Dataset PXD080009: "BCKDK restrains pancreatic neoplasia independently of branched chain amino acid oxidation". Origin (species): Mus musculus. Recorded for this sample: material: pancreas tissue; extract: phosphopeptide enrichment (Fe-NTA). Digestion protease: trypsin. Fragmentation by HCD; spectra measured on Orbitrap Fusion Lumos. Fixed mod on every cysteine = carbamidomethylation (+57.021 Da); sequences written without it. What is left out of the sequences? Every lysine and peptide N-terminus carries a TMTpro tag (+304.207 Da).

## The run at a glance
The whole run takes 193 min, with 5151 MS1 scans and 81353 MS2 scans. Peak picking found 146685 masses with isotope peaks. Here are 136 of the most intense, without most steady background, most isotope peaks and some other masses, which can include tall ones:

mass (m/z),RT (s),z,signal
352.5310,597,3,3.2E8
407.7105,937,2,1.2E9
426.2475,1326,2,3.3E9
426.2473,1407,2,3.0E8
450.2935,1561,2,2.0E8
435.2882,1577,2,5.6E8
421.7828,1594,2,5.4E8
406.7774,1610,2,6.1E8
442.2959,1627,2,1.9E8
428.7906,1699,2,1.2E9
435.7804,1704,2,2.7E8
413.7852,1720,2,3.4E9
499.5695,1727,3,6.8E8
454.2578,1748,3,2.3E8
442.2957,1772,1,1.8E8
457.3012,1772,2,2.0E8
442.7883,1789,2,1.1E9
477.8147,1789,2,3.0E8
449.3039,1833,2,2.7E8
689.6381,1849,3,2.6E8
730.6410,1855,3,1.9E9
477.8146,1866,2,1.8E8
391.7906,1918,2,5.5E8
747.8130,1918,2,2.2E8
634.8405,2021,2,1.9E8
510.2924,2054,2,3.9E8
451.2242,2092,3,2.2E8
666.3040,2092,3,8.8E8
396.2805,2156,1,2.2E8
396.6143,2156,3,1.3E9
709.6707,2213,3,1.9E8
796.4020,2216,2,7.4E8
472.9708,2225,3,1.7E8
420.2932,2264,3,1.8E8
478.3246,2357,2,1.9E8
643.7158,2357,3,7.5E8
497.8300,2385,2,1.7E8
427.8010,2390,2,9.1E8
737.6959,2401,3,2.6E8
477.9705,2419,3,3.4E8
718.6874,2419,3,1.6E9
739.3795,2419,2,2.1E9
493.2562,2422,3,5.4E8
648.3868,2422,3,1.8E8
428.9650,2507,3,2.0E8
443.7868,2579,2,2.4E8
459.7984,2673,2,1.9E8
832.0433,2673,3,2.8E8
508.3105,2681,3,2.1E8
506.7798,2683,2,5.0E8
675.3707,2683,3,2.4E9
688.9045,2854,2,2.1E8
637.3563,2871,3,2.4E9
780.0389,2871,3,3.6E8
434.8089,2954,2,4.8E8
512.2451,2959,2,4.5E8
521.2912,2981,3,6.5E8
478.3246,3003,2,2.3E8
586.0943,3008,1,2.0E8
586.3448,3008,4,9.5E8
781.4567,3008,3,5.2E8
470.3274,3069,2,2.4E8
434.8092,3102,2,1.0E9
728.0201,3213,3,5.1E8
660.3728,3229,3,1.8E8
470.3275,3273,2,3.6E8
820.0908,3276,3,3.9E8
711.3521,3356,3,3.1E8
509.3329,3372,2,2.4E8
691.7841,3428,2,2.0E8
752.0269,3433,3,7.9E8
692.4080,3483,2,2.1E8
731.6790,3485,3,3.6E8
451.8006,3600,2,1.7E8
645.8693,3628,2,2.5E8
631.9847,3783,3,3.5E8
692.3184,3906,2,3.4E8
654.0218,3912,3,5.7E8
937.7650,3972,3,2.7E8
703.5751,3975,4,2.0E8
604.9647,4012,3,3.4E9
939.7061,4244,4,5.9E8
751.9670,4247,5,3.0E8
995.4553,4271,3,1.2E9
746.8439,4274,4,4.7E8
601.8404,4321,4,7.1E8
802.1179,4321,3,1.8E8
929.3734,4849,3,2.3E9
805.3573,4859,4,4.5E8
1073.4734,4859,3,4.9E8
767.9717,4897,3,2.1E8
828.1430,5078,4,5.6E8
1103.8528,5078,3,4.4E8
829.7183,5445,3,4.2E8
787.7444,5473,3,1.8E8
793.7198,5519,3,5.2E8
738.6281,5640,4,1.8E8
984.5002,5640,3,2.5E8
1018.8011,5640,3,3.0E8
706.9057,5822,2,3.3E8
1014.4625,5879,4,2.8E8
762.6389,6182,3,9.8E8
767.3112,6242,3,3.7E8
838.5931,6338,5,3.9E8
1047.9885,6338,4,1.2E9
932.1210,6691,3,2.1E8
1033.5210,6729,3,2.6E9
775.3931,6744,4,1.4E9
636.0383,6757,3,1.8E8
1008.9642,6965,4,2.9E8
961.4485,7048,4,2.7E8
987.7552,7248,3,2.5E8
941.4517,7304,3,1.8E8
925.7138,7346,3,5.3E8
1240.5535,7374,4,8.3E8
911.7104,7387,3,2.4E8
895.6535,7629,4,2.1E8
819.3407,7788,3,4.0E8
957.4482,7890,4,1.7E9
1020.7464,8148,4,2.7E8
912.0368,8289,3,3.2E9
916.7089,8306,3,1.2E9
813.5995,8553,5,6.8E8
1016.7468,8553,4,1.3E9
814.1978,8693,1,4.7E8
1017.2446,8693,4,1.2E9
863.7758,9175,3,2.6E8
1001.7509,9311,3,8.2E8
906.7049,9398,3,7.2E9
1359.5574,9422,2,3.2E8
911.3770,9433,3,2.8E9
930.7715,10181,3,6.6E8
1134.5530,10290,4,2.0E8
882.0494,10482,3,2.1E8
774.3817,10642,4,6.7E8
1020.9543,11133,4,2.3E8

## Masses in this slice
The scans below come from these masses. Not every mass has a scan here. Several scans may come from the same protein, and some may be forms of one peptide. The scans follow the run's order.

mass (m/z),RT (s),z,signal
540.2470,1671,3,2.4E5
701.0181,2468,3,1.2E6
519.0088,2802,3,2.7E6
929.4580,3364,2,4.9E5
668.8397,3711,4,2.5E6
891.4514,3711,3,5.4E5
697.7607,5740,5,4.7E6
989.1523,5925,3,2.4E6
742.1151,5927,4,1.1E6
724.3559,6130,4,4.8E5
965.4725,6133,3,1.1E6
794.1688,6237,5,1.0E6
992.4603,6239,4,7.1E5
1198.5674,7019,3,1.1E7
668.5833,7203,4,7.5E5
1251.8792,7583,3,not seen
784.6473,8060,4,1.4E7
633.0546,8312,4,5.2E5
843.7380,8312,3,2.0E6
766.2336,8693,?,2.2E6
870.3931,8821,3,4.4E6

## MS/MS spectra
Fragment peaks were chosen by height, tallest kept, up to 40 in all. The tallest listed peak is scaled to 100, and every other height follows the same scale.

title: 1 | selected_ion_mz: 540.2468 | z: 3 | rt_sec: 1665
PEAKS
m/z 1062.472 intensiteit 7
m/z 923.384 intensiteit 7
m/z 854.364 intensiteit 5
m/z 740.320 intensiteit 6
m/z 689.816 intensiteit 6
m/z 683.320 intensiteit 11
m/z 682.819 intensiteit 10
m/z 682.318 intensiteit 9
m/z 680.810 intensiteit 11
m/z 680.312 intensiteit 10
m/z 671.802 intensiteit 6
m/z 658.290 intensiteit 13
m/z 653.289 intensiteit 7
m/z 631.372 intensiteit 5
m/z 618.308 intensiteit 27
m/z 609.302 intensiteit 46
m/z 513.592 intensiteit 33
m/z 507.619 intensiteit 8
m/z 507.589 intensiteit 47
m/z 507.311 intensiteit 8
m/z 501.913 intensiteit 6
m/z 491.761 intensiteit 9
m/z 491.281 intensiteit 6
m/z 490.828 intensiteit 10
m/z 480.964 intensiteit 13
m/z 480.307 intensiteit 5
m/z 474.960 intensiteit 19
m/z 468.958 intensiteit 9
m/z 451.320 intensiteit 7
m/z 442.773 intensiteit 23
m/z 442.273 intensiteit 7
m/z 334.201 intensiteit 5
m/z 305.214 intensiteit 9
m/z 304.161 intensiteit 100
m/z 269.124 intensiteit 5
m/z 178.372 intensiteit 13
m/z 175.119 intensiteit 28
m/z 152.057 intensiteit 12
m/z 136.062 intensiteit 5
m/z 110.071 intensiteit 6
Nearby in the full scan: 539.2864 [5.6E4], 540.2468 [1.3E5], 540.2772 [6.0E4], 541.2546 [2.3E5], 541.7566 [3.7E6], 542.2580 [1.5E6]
First choice: HRS(ph)NSFSDER - 99%
From: AHNAK nucleoprotein (Ahnak, E9Q616)
Interpreted peaks:
mz,ion
110.071,immonium H
175.119,y(1)
304.161,y(2)
305.214,cleaved tag
334.201,b(3)-H3PO4²⁺
442.273,b(1)
507.589,precursor-H3PO4³⁺
609.302,b(8)-H3PO4²⁺
653.289,y(5)
658.290,b(8)²⁺
740.320,y(6)
854.364,y(7)
923.384,y(8)-H3PO4

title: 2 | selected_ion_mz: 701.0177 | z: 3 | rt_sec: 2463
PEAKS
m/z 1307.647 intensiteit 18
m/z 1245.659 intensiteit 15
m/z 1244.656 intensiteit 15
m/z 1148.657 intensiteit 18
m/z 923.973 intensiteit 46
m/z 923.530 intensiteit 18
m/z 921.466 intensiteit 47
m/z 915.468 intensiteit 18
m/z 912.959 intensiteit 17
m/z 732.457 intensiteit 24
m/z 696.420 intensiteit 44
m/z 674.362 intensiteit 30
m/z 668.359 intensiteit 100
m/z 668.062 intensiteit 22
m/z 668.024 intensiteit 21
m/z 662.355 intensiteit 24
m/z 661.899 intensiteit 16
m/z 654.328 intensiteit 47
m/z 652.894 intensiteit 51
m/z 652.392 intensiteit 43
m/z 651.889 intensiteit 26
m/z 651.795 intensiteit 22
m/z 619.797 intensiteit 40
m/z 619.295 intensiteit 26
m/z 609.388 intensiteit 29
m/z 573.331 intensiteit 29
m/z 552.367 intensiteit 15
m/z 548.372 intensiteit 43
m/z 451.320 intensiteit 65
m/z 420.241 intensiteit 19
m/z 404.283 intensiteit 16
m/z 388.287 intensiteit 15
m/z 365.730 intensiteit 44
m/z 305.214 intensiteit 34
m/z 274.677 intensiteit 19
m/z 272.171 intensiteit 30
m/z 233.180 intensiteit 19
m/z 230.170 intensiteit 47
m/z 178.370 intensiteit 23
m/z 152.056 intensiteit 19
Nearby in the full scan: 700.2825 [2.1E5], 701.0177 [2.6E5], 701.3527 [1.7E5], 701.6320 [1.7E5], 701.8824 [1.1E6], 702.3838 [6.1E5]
First choice: SRLS(ph)SSSSNDSGTK - 85%
From: AHNAK nucleoprotein (Ahnak, E9Q616)
Interpreted peaks:
mz,ion
274.677,b(2)²⁺
305.214,cleaved tag
365.730,b(4)-H3PO4²⁺
451.320,y(1)
552.367,y(2)
609.388,y(3)
654.328,b(10)-H3PO4²⁺
668.359,precursor-H3PO4³⁺
696.420,y(4)
915.468,b(5)
1307.647,b(10)-H3PO4

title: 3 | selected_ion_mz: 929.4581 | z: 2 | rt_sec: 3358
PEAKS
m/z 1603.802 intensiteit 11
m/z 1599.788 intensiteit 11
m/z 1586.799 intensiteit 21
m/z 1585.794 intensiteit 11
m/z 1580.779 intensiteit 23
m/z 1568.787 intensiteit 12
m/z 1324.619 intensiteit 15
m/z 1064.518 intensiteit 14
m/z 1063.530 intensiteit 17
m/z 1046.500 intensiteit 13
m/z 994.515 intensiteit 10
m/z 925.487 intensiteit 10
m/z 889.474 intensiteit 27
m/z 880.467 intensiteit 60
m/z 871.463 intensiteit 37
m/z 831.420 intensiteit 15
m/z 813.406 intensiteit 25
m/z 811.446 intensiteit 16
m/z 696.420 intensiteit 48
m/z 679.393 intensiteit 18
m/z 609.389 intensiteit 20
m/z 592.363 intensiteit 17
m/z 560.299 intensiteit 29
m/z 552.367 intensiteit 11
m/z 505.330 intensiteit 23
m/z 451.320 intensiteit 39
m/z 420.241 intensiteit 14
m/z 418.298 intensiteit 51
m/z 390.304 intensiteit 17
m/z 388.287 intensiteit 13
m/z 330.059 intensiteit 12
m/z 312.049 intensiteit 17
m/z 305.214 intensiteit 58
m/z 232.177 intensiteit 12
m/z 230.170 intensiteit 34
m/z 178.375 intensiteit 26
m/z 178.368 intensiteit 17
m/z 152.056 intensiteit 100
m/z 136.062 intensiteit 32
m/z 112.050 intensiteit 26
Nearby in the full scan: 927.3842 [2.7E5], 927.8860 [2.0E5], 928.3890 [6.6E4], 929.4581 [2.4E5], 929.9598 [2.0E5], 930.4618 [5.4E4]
Compared with scan 2, this peptide measures about 243.13 Da lighter. Recurring here: that scan's y(1), y(2), y(3) and y(4).
First choice: LSSSSS(ph)NDSGTK - 75%; else LSSSS(ph)SNDSGTK - 20%
The peaks do not settle the modification site.
From: AHNAK nucleoprotein (Ahnak, E9Q616)
Interpreted peaks under the best match:
mz,ion
305.214,cleaved tag
390.304,a(1)
418.298,b(1)
451.320,y(1)
505.330,b(2)
552.367,y(2)
592.363,b(3)
609.389,y(3)
679.393,b(4)
696.420,y(4)
811.446,y(5)
880.467,precursor-H3PO4²⁺
925.487,y(6)
994.515,y(7)-H3PO4
1064.518,b(8)-H3PO4

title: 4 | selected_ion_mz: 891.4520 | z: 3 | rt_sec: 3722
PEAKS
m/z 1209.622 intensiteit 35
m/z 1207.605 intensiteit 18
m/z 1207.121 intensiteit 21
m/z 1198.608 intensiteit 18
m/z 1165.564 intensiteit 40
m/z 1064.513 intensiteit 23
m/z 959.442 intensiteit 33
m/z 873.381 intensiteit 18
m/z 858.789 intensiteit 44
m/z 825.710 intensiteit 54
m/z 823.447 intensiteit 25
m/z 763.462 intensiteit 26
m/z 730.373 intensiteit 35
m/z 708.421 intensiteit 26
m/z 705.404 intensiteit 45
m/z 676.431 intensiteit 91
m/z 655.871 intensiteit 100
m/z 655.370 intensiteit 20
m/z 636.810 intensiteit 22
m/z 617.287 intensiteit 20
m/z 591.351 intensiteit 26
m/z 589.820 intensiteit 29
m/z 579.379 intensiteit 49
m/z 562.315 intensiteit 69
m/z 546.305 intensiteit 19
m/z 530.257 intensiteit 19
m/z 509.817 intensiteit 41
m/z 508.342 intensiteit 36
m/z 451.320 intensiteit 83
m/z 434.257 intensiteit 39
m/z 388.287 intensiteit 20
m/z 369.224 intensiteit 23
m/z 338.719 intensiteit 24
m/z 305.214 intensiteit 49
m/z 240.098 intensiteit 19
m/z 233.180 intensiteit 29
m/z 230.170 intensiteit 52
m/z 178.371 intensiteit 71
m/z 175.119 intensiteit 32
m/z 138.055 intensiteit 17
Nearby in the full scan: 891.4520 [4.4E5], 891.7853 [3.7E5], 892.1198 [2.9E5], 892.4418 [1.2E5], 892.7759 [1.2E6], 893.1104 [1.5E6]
First choice: SKGHYEVTGS(ph)DDEAGK - 95%
From: AHNAK nucleoprotein (Ahnak, E9Q616)
Interpreted peaks:
mz,ion
305.214,cleaved tag
451.320,y(1)
508.342,y(2)
509.817,b(4)²⁺
579.379,y(3)
591.351,b(5)²⁺
655.871,b(6)²⁺
705.404,b(7)²⁺
708.421,y(4)
823.447,y(5)
858.789,precursor-H3PO4³⁺
1064.513,y(8)-H3PO4
1165.564,y(9)-H3PO4

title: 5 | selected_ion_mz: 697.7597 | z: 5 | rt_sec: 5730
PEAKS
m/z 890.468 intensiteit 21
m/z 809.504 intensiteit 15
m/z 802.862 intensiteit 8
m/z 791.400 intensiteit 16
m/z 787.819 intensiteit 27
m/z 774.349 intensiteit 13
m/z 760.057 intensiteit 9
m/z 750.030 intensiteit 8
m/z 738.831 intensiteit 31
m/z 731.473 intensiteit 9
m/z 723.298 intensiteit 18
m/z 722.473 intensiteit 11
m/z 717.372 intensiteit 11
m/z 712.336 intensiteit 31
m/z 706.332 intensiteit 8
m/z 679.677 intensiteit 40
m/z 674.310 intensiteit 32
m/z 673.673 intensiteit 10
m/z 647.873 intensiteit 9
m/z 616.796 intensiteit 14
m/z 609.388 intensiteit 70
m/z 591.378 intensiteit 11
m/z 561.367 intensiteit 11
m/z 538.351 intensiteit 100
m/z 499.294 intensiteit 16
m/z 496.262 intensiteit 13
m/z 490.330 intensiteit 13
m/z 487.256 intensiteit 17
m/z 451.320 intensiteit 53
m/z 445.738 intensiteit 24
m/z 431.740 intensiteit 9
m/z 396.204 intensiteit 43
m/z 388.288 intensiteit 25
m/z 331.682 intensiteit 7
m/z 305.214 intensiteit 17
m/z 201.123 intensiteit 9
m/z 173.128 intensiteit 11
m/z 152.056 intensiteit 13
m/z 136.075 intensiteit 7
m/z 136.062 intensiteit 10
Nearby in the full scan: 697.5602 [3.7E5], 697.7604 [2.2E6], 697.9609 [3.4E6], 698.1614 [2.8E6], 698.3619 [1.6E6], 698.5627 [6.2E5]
First choice: GHYEVTGS(ph)DDEAGKLQGSGVSLASK - 75%; else GHYEVT(ph)GSDDEAGKLQGSGVSLASK - 20%
The peaks do not settle the modification site.
From: AHNAK nucleoprotein (Ahnak, E9Q616)
Interpreted peaks under the best match:
mz,ion
136.075,immonium Y
173.128,internal-VT-CO
201.123,internal-VT
305.214,cleaved tag
331.682,b(3)²⁺
396.204,b(4)²⁺
445.738,b(5)²⁺
451.320,y(1)
487.256,b(6)-H2O²⁺
490.330,internal-GK
496.262,b(6)²⁺
499.294,b(2)
538.351,y(2)
561.367,internal-AGK
591.378,y(3)-H2O
609.388,y(3)
616.796,b(9)-H3PO4²⁺
674.310,b(10)-H3PO4²⁺
712.336,b(14)³⁺
722.473,y(4)
723.298,b(10)²⁺
731.473,internal-GKLQ
738.831,b(11)-H3PO4²⁺
750.030,b(15)³⁺
774.349,b(12)-H3PO4²⁺
787.819,b(11)²⁺
791.400,b(4)
802.862,b(13)-H3PO4²⁺
809.504,y(5)
890.468,b(5)

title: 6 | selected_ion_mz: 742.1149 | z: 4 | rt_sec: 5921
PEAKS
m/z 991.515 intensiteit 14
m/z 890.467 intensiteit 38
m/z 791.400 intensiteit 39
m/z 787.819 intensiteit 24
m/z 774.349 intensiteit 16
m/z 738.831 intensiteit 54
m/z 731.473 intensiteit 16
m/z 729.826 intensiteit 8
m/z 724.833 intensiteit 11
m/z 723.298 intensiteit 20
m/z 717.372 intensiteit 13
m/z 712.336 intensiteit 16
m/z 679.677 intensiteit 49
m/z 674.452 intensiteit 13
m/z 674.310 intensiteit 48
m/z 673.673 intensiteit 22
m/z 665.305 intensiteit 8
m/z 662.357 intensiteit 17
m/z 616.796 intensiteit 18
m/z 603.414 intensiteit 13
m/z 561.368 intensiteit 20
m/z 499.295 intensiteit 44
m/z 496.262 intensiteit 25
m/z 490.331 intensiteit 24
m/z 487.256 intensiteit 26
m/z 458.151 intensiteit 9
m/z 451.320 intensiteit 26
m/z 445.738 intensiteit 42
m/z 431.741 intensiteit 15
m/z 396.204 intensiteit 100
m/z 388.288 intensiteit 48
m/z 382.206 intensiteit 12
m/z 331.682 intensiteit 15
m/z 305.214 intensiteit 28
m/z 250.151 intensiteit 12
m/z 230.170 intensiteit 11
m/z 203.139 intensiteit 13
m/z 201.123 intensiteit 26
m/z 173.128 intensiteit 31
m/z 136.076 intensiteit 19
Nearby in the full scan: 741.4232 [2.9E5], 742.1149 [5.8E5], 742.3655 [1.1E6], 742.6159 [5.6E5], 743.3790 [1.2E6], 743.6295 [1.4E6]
First choice: GHYEVTGS(ph)DDEAGKLQGSGVSLA - 98%
From: AHNAK nucleoprotein (Ahnak, E9Q616)
Interpreted peaks:
mz,ion
136.076,immonium Y
173.128,internal-VT-CO
201.123,internal-VT
203.139,y(2)
250.151,b(2)²⁺
305.214,cleaved tag
331.682,b(3)²⁺
396.204,b(4)²⁺
445.738,b(5)²⁺
487.256,b(6)-H2O²⁺
490.331,internal-GK
496.262,b(6)²⁺
499.295,b(2)
561.368,internal-AGK
603.414,internal-GKL
616.796,b(9)-H3PO4²⁺
662.357,b(3)
674.310,b(10)-H3PO4²⁺
674.452,internal-KLQ
712.336,b(14)³⁺
723.298,b(10)²⁺
731.473,internal-GKLQ
738.831,b(11)-H3PO4²⁺
774.349,b(12)-H3PO4²⁺
787.819,b(11)²⁺
791.400,b(4)
890.467,b(5)
991.515,b(6)

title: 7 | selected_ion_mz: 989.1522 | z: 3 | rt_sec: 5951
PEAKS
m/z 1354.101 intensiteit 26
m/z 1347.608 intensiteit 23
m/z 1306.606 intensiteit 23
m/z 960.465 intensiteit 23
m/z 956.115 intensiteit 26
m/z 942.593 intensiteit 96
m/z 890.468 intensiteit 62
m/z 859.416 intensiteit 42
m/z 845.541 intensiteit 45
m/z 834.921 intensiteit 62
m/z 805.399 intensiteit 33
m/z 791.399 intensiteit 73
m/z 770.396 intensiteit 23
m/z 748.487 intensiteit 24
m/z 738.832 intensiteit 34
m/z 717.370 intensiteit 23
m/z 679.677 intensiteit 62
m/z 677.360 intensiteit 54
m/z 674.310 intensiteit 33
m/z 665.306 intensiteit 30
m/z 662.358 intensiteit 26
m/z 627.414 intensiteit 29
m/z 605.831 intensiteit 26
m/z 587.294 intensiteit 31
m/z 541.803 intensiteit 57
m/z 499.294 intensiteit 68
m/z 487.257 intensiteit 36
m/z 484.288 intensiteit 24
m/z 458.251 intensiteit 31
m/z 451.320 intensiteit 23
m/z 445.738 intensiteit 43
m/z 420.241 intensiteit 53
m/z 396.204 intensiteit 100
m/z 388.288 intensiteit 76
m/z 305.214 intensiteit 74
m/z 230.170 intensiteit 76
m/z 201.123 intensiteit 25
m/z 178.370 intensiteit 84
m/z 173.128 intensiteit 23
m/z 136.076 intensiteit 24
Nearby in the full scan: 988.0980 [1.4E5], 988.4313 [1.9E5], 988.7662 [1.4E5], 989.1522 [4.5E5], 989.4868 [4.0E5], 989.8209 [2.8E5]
The same neutral mass as scan 6, at another charge. A modification may sit on another residue here, which would move the fragments between the two sites. Recurring here: that scan's b(2), b(3), b(4), b(4)²⁺, b(5) and b(5)²⁺.
First choice: GHYEVT(ph)GSDDEAGKLQGSGVSLA - 75%; else GHYEVTGS(ph)DDEAGKLQGSGVSLA - 15%
The peaks do not settle the modification site.
From: AHNAK nucleoprotein (Ahnak, E9Q616)
Interpreted peaks under the best match:
mz,ion
136.076,immonium Y
305.214,cleaved tag
396.204,b(4)²⁺
445.738,b(5)²⁺
487.257,b(6)-H3PO4²⁺
499.294,b(2)
662.358,b(3)
674.310,b(10)-H3PO4²⁺
738.832,b(11)-H3PO4²⁺
791.399,b(4)
890.468,b(5)
1347.608,b(10)-H3PO4

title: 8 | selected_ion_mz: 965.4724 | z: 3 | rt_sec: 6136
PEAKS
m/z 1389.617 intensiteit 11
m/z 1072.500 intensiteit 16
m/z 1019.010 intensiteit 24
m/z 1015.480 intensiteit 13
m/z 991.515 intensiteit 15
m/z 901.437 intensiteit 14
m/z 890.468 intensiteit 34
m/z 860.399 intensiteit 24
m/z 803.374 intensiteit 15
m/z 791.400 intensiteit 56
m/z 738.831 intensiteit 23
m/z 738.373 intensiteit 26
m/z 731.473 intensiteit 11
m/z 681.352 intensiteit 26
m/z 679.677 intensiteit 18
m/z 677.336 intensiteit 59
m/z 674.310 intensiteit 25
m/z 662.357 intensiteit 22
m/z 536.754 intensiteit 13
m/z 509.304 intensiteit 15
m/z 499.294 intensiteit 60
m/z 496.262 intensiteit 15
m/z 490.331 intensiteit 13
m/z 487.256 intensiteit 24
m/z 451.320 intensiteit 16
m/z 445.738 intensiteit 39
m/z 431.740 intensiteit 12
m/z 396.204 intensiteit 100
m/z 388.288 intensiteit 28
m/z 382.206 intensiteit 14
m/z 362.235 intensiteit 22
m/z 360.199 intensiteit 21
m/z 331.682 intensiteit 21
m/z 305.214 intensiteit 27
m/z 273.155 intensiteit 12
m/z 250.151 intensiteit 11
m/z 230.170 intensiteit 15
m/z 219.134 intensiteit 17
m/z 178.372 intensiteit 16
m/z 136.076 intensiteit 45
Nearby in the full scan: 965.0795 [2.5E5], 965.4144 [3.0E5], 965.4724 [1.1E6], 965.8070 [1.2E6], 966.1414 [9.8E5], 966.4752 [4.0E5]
Against scan 6, the neutral mass is about 71.04 Da lighter. The peaks in common include scan 6's b(3), b(3)²⁺, b(4), b(4)²⁺, b(5), b(5)²⁺, b(6) and b(6)²⁺.
First choice: GHYEVTGS(ph)DDEAGKLQGSGVSL - 85%
From: AHNAK nucleoprotein (Ahnak, E9Q616)
Interpreted peaks:
mz,ion
136.076,immonium Y
219.134,y(2)
250.151,b(2)²⁺
305.214,cleaved tag
331.682,b(3)²⁺
362.235,b(1)
396.204,b(4)²⁺
445.738,b(5)²⁺
487.256,b(6)-H2O²⁺
490.331,internal-GK
496.262,b(6)²⁺
499.294,b(2)
662.357,b(3)
674.310,b(10)-H3PO4²⁺
731.473,internal-GKLQ
738.831,b(11)-H3PO4²⁺
791.400,b(4)
890.468,b(5)
991.515,b(6)
1019.010,b(14)-H3PO4²⁺

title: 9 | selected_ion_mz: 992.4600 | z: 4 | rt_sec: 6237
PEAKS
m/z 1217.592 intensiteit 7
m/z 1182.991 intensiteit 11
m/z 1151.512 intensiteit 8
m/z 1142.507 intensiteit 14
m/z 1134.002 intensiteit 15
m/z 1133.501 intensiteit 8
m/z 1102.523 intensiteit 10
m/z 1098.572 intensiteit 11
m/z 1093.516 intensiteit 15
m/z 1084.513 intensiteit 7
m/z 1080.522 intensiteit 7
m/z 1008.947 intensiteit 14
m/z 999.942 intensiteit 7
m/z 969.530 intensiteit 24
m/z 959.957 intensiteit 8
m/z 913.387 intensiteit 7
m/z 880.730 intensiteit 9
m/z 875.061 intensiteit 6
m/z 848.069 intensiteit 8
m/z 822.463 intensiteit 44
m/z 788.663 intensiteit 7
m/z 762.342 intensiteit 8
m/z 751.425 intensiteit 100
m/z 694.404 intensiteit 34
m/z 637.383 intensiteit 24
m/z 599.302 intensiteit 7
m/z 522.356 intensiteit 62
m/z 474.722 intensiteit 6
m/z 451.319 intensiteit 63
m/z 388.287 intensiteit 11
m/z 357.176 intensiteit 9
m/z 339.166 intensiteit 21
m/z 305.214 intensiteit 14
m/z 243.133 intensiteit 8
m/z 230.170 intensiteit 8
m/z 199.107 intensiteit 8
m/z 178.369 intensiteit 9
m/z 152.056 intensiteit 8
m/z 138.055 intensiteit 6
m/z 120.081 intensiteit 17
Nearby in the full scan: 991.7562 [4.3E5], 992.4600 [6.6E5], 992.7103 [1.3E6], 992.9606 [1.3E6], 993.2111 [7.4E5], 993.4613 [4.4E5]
First choice: HRS(ph)NS(ph)FSDEREFSAPSTPTGTLEFAGGDAK - 40%; else HRSNSFS(ph)DEREFS(ph)APSTPTGTLEFAGGDAK - 15%; else HRSNS(ph)FSDEREFS(ph)APSTPTGTLEFAGGDAK - 10%; else HRS(ph)NSFSDEREFS(ph)APSTPTGTLEFAGGDAK - 10%
The peaks do not settle the modification site.
From: AHNAK nucleoprotein (Ahnak, E9Q616), if the peptide is right
Interpreted peaks under the best match:
mz,ion
120.081,immonium F
199.107,internal-TP
243.133,internal-LE
305.214,cleaved tag
357.176,internal-APST
451.319,y(1)
474.722,b(5)-H3PO4²⁺
522.356,y(2)
599.302,internal-PTGTLE
637.383,y(3)
694.404,y(4)
751.425,y(5)
822.463,y(6)
969.530,y(7)
1008.947,b(14)-H3PO4²⁺
1098.572,y(8)
1151.512,b(17)-H3PO4²⁺

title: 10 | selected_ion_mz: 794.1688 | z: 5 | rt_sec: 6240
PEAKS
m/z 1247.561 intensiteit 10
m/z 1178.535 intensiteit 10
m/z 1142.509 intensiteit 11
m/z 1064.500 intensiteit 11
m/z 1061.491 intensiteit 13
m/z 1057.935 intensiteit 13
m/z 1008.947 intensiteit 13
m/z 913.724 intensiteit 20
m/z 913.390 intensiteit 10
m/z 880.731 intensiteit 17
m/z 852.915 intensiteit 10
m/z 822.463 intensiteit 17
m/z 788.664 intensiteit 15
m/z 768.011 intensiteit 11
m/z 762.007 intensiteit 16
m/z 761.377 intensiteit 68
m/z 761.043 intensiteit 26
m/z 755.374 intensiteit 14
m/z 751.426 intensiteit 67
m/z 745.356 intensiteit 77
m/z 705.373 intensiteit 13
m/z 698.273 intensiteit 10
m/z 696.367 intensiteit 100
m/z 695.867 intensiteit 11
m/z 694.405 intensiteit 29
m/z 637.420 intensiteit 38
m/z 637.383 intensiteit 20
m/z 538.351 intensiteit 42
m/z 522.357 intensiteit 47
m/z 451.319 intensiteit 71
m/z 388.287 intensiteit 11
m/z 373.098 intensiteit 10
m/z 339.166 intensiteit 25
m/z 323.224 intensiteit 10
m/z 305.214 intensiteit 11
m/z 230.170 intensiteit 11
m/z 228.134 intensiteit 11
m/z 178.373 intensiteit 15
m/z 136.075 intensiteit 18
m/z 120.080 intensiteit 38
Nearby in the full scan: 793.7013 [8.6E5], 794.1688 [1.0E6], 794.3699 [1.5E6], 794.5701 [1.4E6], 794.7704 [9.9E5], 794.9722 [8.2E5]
First choice: HRSNS(ph)FS(ph)DEREFSAPSTPTGTLEFAGGDAK - 35%; else HRS(ph)NSFS(ph)DEREFSAPSTPTGTLEFAGGDAK - 25%; else HRS(ph)NS(ph)FSDEREFSAPSTPTGTLEFAGGDAK - 25%
The peaks do not settle the modification site.
From: AHNAK nucleoprotein (Ahnak, E9Q616)
Interpreted peaks under the best match:
mz,ion
120.080,immonium F
305.214,cleaved tag
451.319,y(1)
522.357,y(2)
637.383,y(3)
694.405,y(4)
698.273,b(8)²⁺
751.426,y(5)
822.463,y(6)
1008.947,b(14)-H3PO4²⁺
1057.935,b(14)²⁺

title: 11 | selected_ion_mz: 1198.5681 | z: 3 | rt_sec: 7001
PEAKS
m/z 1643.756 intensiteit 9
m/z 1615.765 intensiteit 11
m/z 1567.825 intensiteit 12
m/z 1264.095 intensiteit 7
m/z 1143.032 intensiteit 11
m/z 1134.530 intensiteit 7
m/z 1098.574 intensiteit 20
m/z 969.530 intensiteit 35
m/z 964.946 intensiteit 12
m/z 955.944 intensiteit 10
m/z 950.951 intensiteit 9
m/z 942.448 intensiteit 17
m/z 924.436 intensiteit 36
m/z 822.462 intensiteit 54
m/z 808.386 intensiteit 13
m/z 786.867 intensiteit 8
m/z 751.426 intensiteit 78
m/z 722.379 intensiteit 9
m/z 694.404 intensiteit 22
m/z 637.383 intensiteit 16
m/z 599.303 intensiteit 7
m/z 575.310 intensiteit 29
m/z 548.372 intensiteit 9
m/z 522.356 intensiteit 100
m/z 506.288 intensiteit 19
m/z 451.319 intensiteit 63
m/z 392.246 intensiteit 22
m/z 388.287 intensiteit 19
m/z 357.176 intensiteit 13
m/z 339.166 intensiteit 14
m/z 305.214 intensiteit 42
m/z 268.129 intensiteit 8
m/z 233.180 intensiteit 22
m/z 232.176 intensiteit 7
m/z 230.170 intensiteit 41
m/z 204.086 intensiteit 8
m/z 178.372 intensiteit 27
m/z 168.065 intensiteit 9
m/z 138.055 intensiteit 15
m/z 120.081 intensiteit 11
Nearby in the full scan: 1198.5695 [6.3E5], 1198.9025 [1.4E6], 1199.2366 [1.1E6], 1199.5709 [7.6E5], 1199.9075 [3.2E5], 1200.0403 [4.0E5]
First choice: SNSFSDEREFS(ph)APSTPTGTLEFAGGDAK - 60%; else SNS(ph)FSDEREFSAPSTPTGTLEFAGGDAK - 20%; else SNSFSDEREFSAPST(ph)PTGTLEFAGGDAK - 5%; else SNSFS(ph)DEREFSAPSTPTGTLEFAGGDAK - 5%
The peaks do not settle the modification site.
From: AHNAK nucleoprotein (Ahnak, E9Q616)
Interpreted peaks under the best match:
mz,ion
120.081,immonium F
305.214,cleaved tag
357.176,internal-APST
392.246,b(1)
451.319,y(1)
506.288,b(2)
522.356,y(2)
575.310,b(3)-H2O
599.303,internal-PTGTLE
637.383,y(3)
694.404,y(4)
722.379,b(4)-H2O
751.426,y(5)
786.867,b(11)-H3PO4²⁺
822.462,y(6)
924.436,b(6)-H2O
942.448,b(6)
964.946,b(15)-H3PO4²⁺
969.530,y(7)
1098.574,y(8)
1143.032,b(19)-H3PO4²⁺
1264.095,b(21)-H3PO4²⁺
1567.825,y(13)
1643.756,b(12)-H3PO4

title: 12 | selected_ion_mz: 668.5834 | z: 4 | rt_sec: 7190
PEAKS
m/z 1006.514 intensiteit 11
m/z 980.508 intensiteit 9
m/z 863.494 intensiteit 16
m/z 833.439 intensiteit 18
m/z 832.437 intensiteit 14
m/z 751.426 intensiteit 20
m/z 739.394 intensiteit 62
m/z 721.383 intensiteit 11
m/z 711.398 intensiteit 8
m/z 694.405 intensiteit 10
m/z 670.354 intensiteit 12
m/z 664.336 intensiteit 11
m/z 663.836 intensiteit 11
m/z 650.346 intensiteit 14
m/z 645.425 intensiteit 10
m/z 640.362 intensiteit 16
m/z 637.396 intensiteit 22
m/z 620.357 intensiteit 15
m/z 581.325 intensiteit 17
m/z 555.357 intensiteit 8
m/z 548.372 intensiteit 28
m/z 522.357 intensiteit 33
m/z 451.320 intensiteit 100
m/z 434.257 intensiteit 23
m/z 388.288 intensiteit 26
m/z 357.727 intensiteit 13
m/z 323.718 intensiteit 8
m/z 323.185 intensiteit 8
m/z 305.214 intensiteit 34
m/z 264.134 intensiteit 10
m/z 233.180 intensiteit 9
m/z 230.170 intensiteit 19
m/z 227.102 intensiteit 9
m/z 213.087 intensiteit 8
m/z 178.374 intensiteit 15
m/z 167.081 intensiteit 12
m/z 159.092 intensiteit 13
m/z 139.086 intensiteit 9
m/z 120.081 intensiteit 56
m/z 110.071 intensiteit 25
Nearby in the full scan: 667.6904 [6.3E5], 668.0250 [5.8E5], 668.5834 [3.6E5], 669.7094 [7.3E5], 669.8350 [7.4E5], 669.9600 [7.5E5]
First choice: EFSAPST(ph)PTGTLEFAGGDAK - 45%; else EFSAPS(ph)TPTGTLEFAGGDAK - 30%; else EFSAPSTPTGT(ph)LEFAGGDAK - 5%; else EFSAPSTPT(ph)GTLEFAGGDAK - 5%
The peaks do not settle the modification site.
From: AHNAK nucleoprotein (Ahnak, E9Q616)
Interpreted peaks under the best match:
mz,ion
120.081,immonium F
305.214,cleaved tag
434.257,b(1)
451.320,y(1)
522.357,y(2)
581.325,b(2)
620.357,y(3)-NH3
640.362,a(3)
650.346,b(3)-H2O
694.405,y(4)
711.398,a(4)
721.383,b(4)-H2O
739.394,b(4)
751.426,y(5)
1006.514,b(7)-H3PO4

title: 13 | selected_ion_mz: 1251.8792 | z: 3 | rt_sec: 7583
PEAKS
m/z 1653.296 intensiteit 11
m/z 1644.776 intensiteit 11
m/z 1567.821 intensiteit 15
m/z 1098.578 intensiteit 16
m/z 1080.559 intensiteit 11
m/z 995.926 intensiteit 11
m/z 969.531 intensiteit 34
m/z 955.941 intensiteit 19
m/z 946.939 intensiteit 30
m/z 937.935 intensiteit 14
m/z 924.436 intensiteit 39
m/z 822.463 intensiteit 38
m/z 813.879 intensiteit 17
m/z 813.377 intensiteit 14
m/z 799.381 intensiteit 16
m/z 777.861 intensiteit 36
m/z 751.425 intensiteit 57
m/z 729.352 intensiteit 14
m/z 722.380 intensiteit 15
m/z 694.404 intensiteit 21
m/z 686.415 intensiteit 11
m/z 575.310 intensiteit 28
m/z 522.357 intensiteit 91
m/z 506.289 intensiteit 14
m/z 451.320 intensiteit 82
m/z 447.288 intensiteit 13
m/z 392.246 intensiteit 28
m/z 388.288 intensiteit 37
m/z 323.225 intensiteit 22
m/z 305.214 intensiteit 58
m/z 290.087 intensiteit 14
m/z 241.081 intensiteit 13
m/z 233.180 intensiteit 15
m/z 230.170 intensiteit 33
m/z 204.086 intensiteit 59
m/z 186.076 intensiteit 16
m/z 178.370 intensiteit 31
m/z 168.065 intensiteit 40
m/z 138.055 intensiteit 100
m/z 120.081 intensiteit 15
First choice: SNS(ph)FSDEREFSAPS(ph)T(ph)PTGTLEFAGGDAK - 25%; else SNS(ph)FSDEREFS(ph)APST(ph)PTGTLEFAGGDAK - 20%; else SNS(ph)FSDEREFS(ph)APS(ph)TPTGTLEFAGGDAK - 10%; else SNSFS(ph)DEREFSAPS(ph)T(ph)PTGTLEFAGGDAK - 5%
The peaks do not settle the modification site.
From: AHNAK nucleoprotein (Ahnak, E9Q616), if the peptide is right
Interpreted peaks under the best match:
mz,ion
120.081,immonium F
305.214,cleaved tag
392.246,b(1)
451.320,y(1)
506.289,b(2)
522.357,y(2)
575.310,b(3)-H3PO4
694.404,y(4)
722.380,b(4)-H3PO4
751.425,y(5)
822.463,y(6)
924.436,b(6)-H3PO4
969.531,y(7)
1080.559,y(8)-H2O
1098.578,y(8)
1567.821,y(13)

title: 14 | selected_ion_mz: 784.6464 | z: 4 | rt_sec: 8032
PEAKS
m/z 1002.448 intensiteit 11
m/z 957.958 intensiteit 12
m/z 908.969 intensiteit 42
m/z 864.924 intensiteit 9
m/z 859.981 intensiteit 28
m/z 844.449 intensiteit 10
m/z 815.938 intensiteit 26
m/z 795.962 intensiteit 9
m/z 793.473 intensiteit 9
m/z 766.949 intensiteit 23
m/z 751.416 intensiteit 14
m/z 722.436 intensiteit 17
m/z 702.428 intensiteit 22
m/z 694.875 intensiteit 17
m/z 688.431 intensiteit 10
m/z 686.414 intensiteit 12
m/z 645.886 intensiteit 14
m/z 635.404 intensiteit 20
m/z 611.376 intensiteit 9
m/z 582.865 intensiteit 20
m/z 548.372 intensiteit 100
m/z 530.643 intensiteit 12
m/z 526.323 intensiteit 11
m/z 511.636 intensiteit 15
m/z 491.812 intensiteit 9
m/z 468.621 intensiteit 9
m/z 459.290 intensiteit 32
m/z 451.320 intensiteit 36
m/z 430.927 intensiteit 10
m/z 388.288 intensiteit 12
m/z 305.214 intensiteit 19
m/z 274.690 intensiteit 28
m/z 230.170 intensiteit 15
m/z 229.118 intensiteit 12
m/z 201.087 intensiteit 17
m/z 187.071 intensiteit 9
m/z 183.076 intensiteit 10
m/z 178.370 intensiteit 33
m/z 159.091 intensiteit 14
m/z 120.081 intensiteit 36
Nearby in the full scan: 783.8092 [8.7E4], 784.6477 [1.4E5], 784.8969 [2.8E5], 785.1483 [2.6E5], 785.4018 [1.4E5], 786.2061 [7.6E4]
First choice: SSKAS(ph)LGS(ph)LEGEVEAEASSPK - 75%; else S(ph)SKASLGS(ph)LEGEVEAEASSPK - 10%; else SS(ph)KASLGS(ph)LEGEVEAEASSPK - 10%
The peaks do not settle the modification site.
From: AHNAK nucleoprotein (Ahnak, E9Q616)
Interpreted peaks under the best match:
mz,ion
183.076,internal-EA-H2O
187.071,internal-EG
201.087,internal-EA
229.118,internal-EV
274.690,y(2)²⁺
305.214,cleaved tag
451.320,y(1)
491.812,b(4)²⁺
526.323,b(5)-H3PO4²⁺
548.372,y(2)
582.865,b(6)-H3PO4²⁺
611.376,b(7)-H3PO4²⁺
635.404,y(3)
694.875,b(8)-H3PO4²⁺
722.436,y(4)
751.416,b(9)-H3PO4²⁺
793.473,y(5)
815.938,b(10)-H3PO4²⁺
844.449,b(11)-H3PO4²⁺
864.924,b(10)²⁺
908.969,b(12)-H3PO4²⁺
957.958,b(12)²⁺

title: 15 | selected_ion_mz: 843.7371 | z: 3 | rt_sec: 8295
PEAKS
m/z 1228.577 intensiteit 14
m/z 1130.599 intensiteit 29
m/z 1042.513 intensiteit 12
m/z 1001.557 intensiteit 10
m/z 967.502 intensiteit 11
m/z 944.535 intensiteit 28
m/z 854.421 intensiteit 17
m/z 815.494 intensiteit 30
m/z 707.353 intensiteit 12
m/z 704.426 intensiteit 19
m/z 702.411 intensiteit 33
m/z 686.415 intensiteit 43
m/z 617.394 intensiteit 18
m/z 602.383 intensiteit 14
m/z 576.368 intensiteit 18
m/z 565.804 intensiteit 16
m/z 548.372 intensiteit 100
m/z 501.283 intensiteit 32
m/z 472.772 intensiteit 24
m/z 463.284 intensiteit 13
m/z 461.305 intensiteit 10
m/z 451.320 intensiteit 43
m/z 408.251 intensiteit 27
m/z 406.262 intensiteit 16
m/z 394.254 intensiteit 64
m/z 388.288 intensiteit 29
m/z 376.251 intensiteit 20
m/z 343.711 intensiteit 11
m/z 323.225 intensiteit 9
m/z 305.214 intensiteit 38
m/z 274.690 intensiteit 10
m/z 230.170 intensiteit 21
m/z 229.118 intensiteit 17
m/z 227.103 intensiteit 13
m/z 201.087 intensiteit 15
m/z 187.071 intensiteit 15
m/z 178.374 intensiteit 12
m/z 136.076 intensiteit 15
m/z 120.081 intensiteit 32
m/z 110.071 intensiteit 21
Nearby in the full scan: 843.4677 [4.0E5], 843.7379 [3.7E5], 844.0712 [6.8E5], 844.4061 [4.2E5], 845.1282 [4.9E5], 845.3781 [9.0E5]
First choice: ASLGS(ph)LEGEVEAEASS(ph)PK - 95%
From: AHNAK nucleoprotein (Ahnak, E9Q616)
Interpreted peaks:
mz,ion
187.071,internal-EG
201.087,internal-EA
229.118,internal-EV
274.690,y(2)²⁺
305.214,cleaved tag
376.251,b(1)
451.320,y(1)
463.284,b(2)
548.372,y(2)
576.368,b(3)
617.394,y(3)-H3PO4
702.411,b(5)-H3PO4
704.426,y(4)-H3PO4
815.494,b(6)-H3PO4
944.535,b(7)-H3PO4
1001.557,b(8)-H3PO4
1042.513,b(7)
1130.599,b(9)-H3PO4
1228.577,b(9)

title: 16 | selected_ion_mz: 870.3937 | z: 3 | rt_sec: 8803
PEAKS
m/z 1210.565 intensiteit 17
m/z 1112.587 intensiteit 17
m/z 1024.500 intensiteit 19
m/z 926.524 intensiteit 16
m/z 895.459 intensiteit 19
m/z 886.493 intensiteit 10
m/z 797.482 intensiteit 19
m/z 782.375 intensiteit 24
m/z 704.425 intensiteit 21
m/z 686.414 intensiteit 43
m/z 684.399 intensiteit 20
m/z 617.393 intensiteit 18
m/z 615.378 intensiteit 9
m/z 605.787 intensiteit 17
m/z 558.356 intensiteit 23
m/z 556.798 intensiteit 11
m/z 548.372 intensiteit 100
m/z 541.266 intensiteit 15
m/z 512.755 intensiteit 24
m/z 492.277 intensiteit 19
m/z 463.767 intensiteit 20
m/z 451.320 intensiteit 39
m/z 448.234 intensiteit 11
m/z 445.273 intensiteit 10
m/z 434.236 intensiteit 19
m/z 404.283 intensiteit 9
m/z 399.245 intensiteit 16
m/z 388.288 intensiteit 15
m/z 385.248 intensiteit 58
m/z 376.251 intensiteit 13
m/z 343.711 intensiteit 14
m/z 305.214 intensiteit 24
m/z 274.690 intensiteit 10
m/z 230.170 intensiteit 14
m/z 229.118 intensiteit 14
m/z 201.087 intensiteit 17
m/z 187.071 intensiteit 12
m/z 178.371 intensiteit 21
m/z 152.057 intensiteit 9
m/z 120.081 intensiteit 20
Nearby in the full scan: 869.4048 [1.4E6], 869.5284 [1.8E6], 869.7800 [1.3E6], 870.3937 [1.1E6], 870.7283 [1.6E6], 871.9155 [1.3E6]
Against scan 15, the neutral mass is about 79.97 Da heavier. Shared peaks include scan 15's b(1), y(1), y(2) and y(2)²⁺.
First choice: AS(ph)LGS(ph)LEGEVEAEASS(ph)PK - 95%
From: AHNAK nucleoprotein (Ahnak, E9Q616)
Interpreted peaks:
mz,ion
274.690,y(2)²⁺
305.214,cleaved tag
376.251,b(1)
445.273,b(2)-H3PO4
451.320,y(1)
548.372,y(2)
558.356,b(3)-H3PO4
615.378,b(4)-H3PO4
617.393,y(3)-H3PO4
704.425,y(4)-H3PO4
782.375,b(5)-H3PO4
895.459,b(6)-H3PO4
1024.500,b(7)-H3PO4
1210.565,b(9)-H3PO4

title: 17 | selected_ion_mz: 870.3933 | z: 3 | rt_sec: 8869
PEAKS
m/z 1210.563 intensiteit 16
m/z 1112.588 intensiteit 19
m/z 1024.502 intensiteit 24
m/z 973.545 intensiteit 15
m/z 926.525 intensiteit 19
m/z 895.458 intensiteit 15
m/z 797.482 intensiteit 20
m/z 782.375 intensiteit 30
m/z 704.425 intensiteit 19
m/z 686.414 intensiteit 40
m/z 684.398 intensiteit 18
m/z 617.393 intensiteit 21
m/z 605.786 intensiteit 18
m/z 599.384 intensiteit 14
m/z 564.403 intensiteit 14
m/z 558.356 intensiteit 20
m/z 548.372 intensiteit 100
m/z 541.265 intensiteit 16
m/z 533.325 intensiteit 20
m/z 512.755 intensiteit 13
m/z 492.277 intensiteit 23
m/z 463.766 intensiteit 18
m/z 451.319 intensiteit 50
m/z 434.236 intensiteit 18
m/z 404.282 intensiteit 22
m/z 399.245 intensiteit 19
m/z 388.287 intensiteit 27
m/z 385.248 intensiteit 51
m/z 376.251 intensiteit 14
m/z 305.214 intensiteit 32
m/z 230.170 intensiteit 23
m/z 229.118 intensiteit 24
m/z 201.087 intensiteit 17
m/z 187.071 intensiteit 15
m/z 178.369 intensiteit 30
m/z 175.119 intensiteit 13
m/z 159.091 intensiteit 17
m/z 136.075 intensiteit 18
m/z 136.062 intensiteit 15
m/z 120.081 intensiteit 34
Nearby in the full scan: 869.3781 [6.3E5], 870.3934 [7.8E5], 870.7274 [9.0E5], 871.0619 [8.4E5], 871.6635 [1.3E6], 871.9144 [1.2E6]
The same precursor as scan 16. Recurring here: scan 16's b(1), y(1) and y(2).
First choice: AS(ph)LGS(ph)LEGEVEAEASS(ph)PK - 95%
From: AHNAK nucleoprotein (Ahnak, E9Q616)
Interpreted peaks:
mz,ion
305.214,cleaved tag
376.251,b(1)
451.319,y(1)
548.372,y(2)
558.356,b(3)-H3PO4
617.393,y(3)-H3PO4
704.425,y(4)-H3PO4
782.375,b(5)-H3PO4
895.458,b(6)-H3PO4
1024.502,b(7)-H3PO4
1210.563,b(9)-H3PO4

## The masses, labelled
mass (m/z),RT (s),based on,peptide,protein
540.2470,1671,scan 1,HRS(ph)NSFSDER,Ahnak
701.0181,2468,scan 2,SRLS(ph)SSSSNDSGTK,Ahnak
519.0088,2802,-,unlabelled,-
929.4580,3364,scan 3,LSSSSS(ph)NDSGTK (site uncertain),Ahnak
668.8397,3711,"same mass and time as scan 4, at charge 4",SKGHYEVTGS(ph)DDEAGK,Ahnak
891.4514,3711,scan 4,SKGHYEVTGS(ph)DDEAGK,Ahnak
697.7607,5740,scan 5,GHYEVTGS(ph)DDEAGKLQGSGVSLASK (site uncertain),Ahnak
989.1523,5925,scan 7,GHYEVT(ph)GSDDEAGKLQGSGVSLA (site uncertain),Ahnak
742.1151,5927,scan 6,GHYEVTGS(ph)DDEAGKLQGSGVSLA,Ahnak
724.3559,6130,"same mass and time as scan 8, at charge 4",GHYEVTGS(ph)DDEAGKLQGSGVSL,Ahnak
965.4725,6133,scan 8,GHYEVTGS(ph)DDEAGKLQGSGVSL,Ahnak
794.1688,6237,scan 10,HRSNS(ph)FS(ph)DEREFSAPSTPTGTLEFAGGDAK (site uncertain),Ahnak
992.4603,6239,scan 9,HRS(ph)NS(ph)FSDEREFSAPSTPTGTLEFAGGDAK (only a guess),"Ahnak, if the peptide is right"
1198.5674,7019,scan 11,SNSFSDEREFS(ph)APSTPTGTLEFAGGDAK (site uncertain),Ahnak
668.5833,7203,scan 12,EFSAPST(ph)PTGTLEFAGGDAK (site uncertain),Ahnak
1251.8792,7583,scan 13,SNS(ph)FSDEREFSAPS(ph)T(ph)PTGTLEFAGGDAK (only a guess),"Ahnak, if the peptide is right"
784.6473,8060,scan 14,SSKAS(ph)LGS(ph)LEGEVEAEASSPK (site uncertain),Ahnak
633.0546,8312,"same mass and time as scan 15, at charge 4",ASLGS(ph)LEGEVEAEASS(ph)PK,Ahnak
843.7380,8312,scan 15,ASLGS(ph)LEGEVEAEASS(ph)PK,Ahnak
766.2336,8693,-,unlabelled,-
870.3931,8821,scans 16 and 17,AS(ph)LGS(ph)LEGEVEAEASS(ph)PK,Ahnak

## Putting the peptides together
- Scans 1, 2, 3, 4, 5, 6, 7, 8, 10, 11, 12, 14, 15, 16 and 17: 12 peptides of AHNAK nucleoprotein (Ahnak, E9Q616). These scans cover residues 5518-5538, 5551-5580, 5598-5624 and 5626-5639 of its 5656 residues. Scans 9 and 13 may belong here too.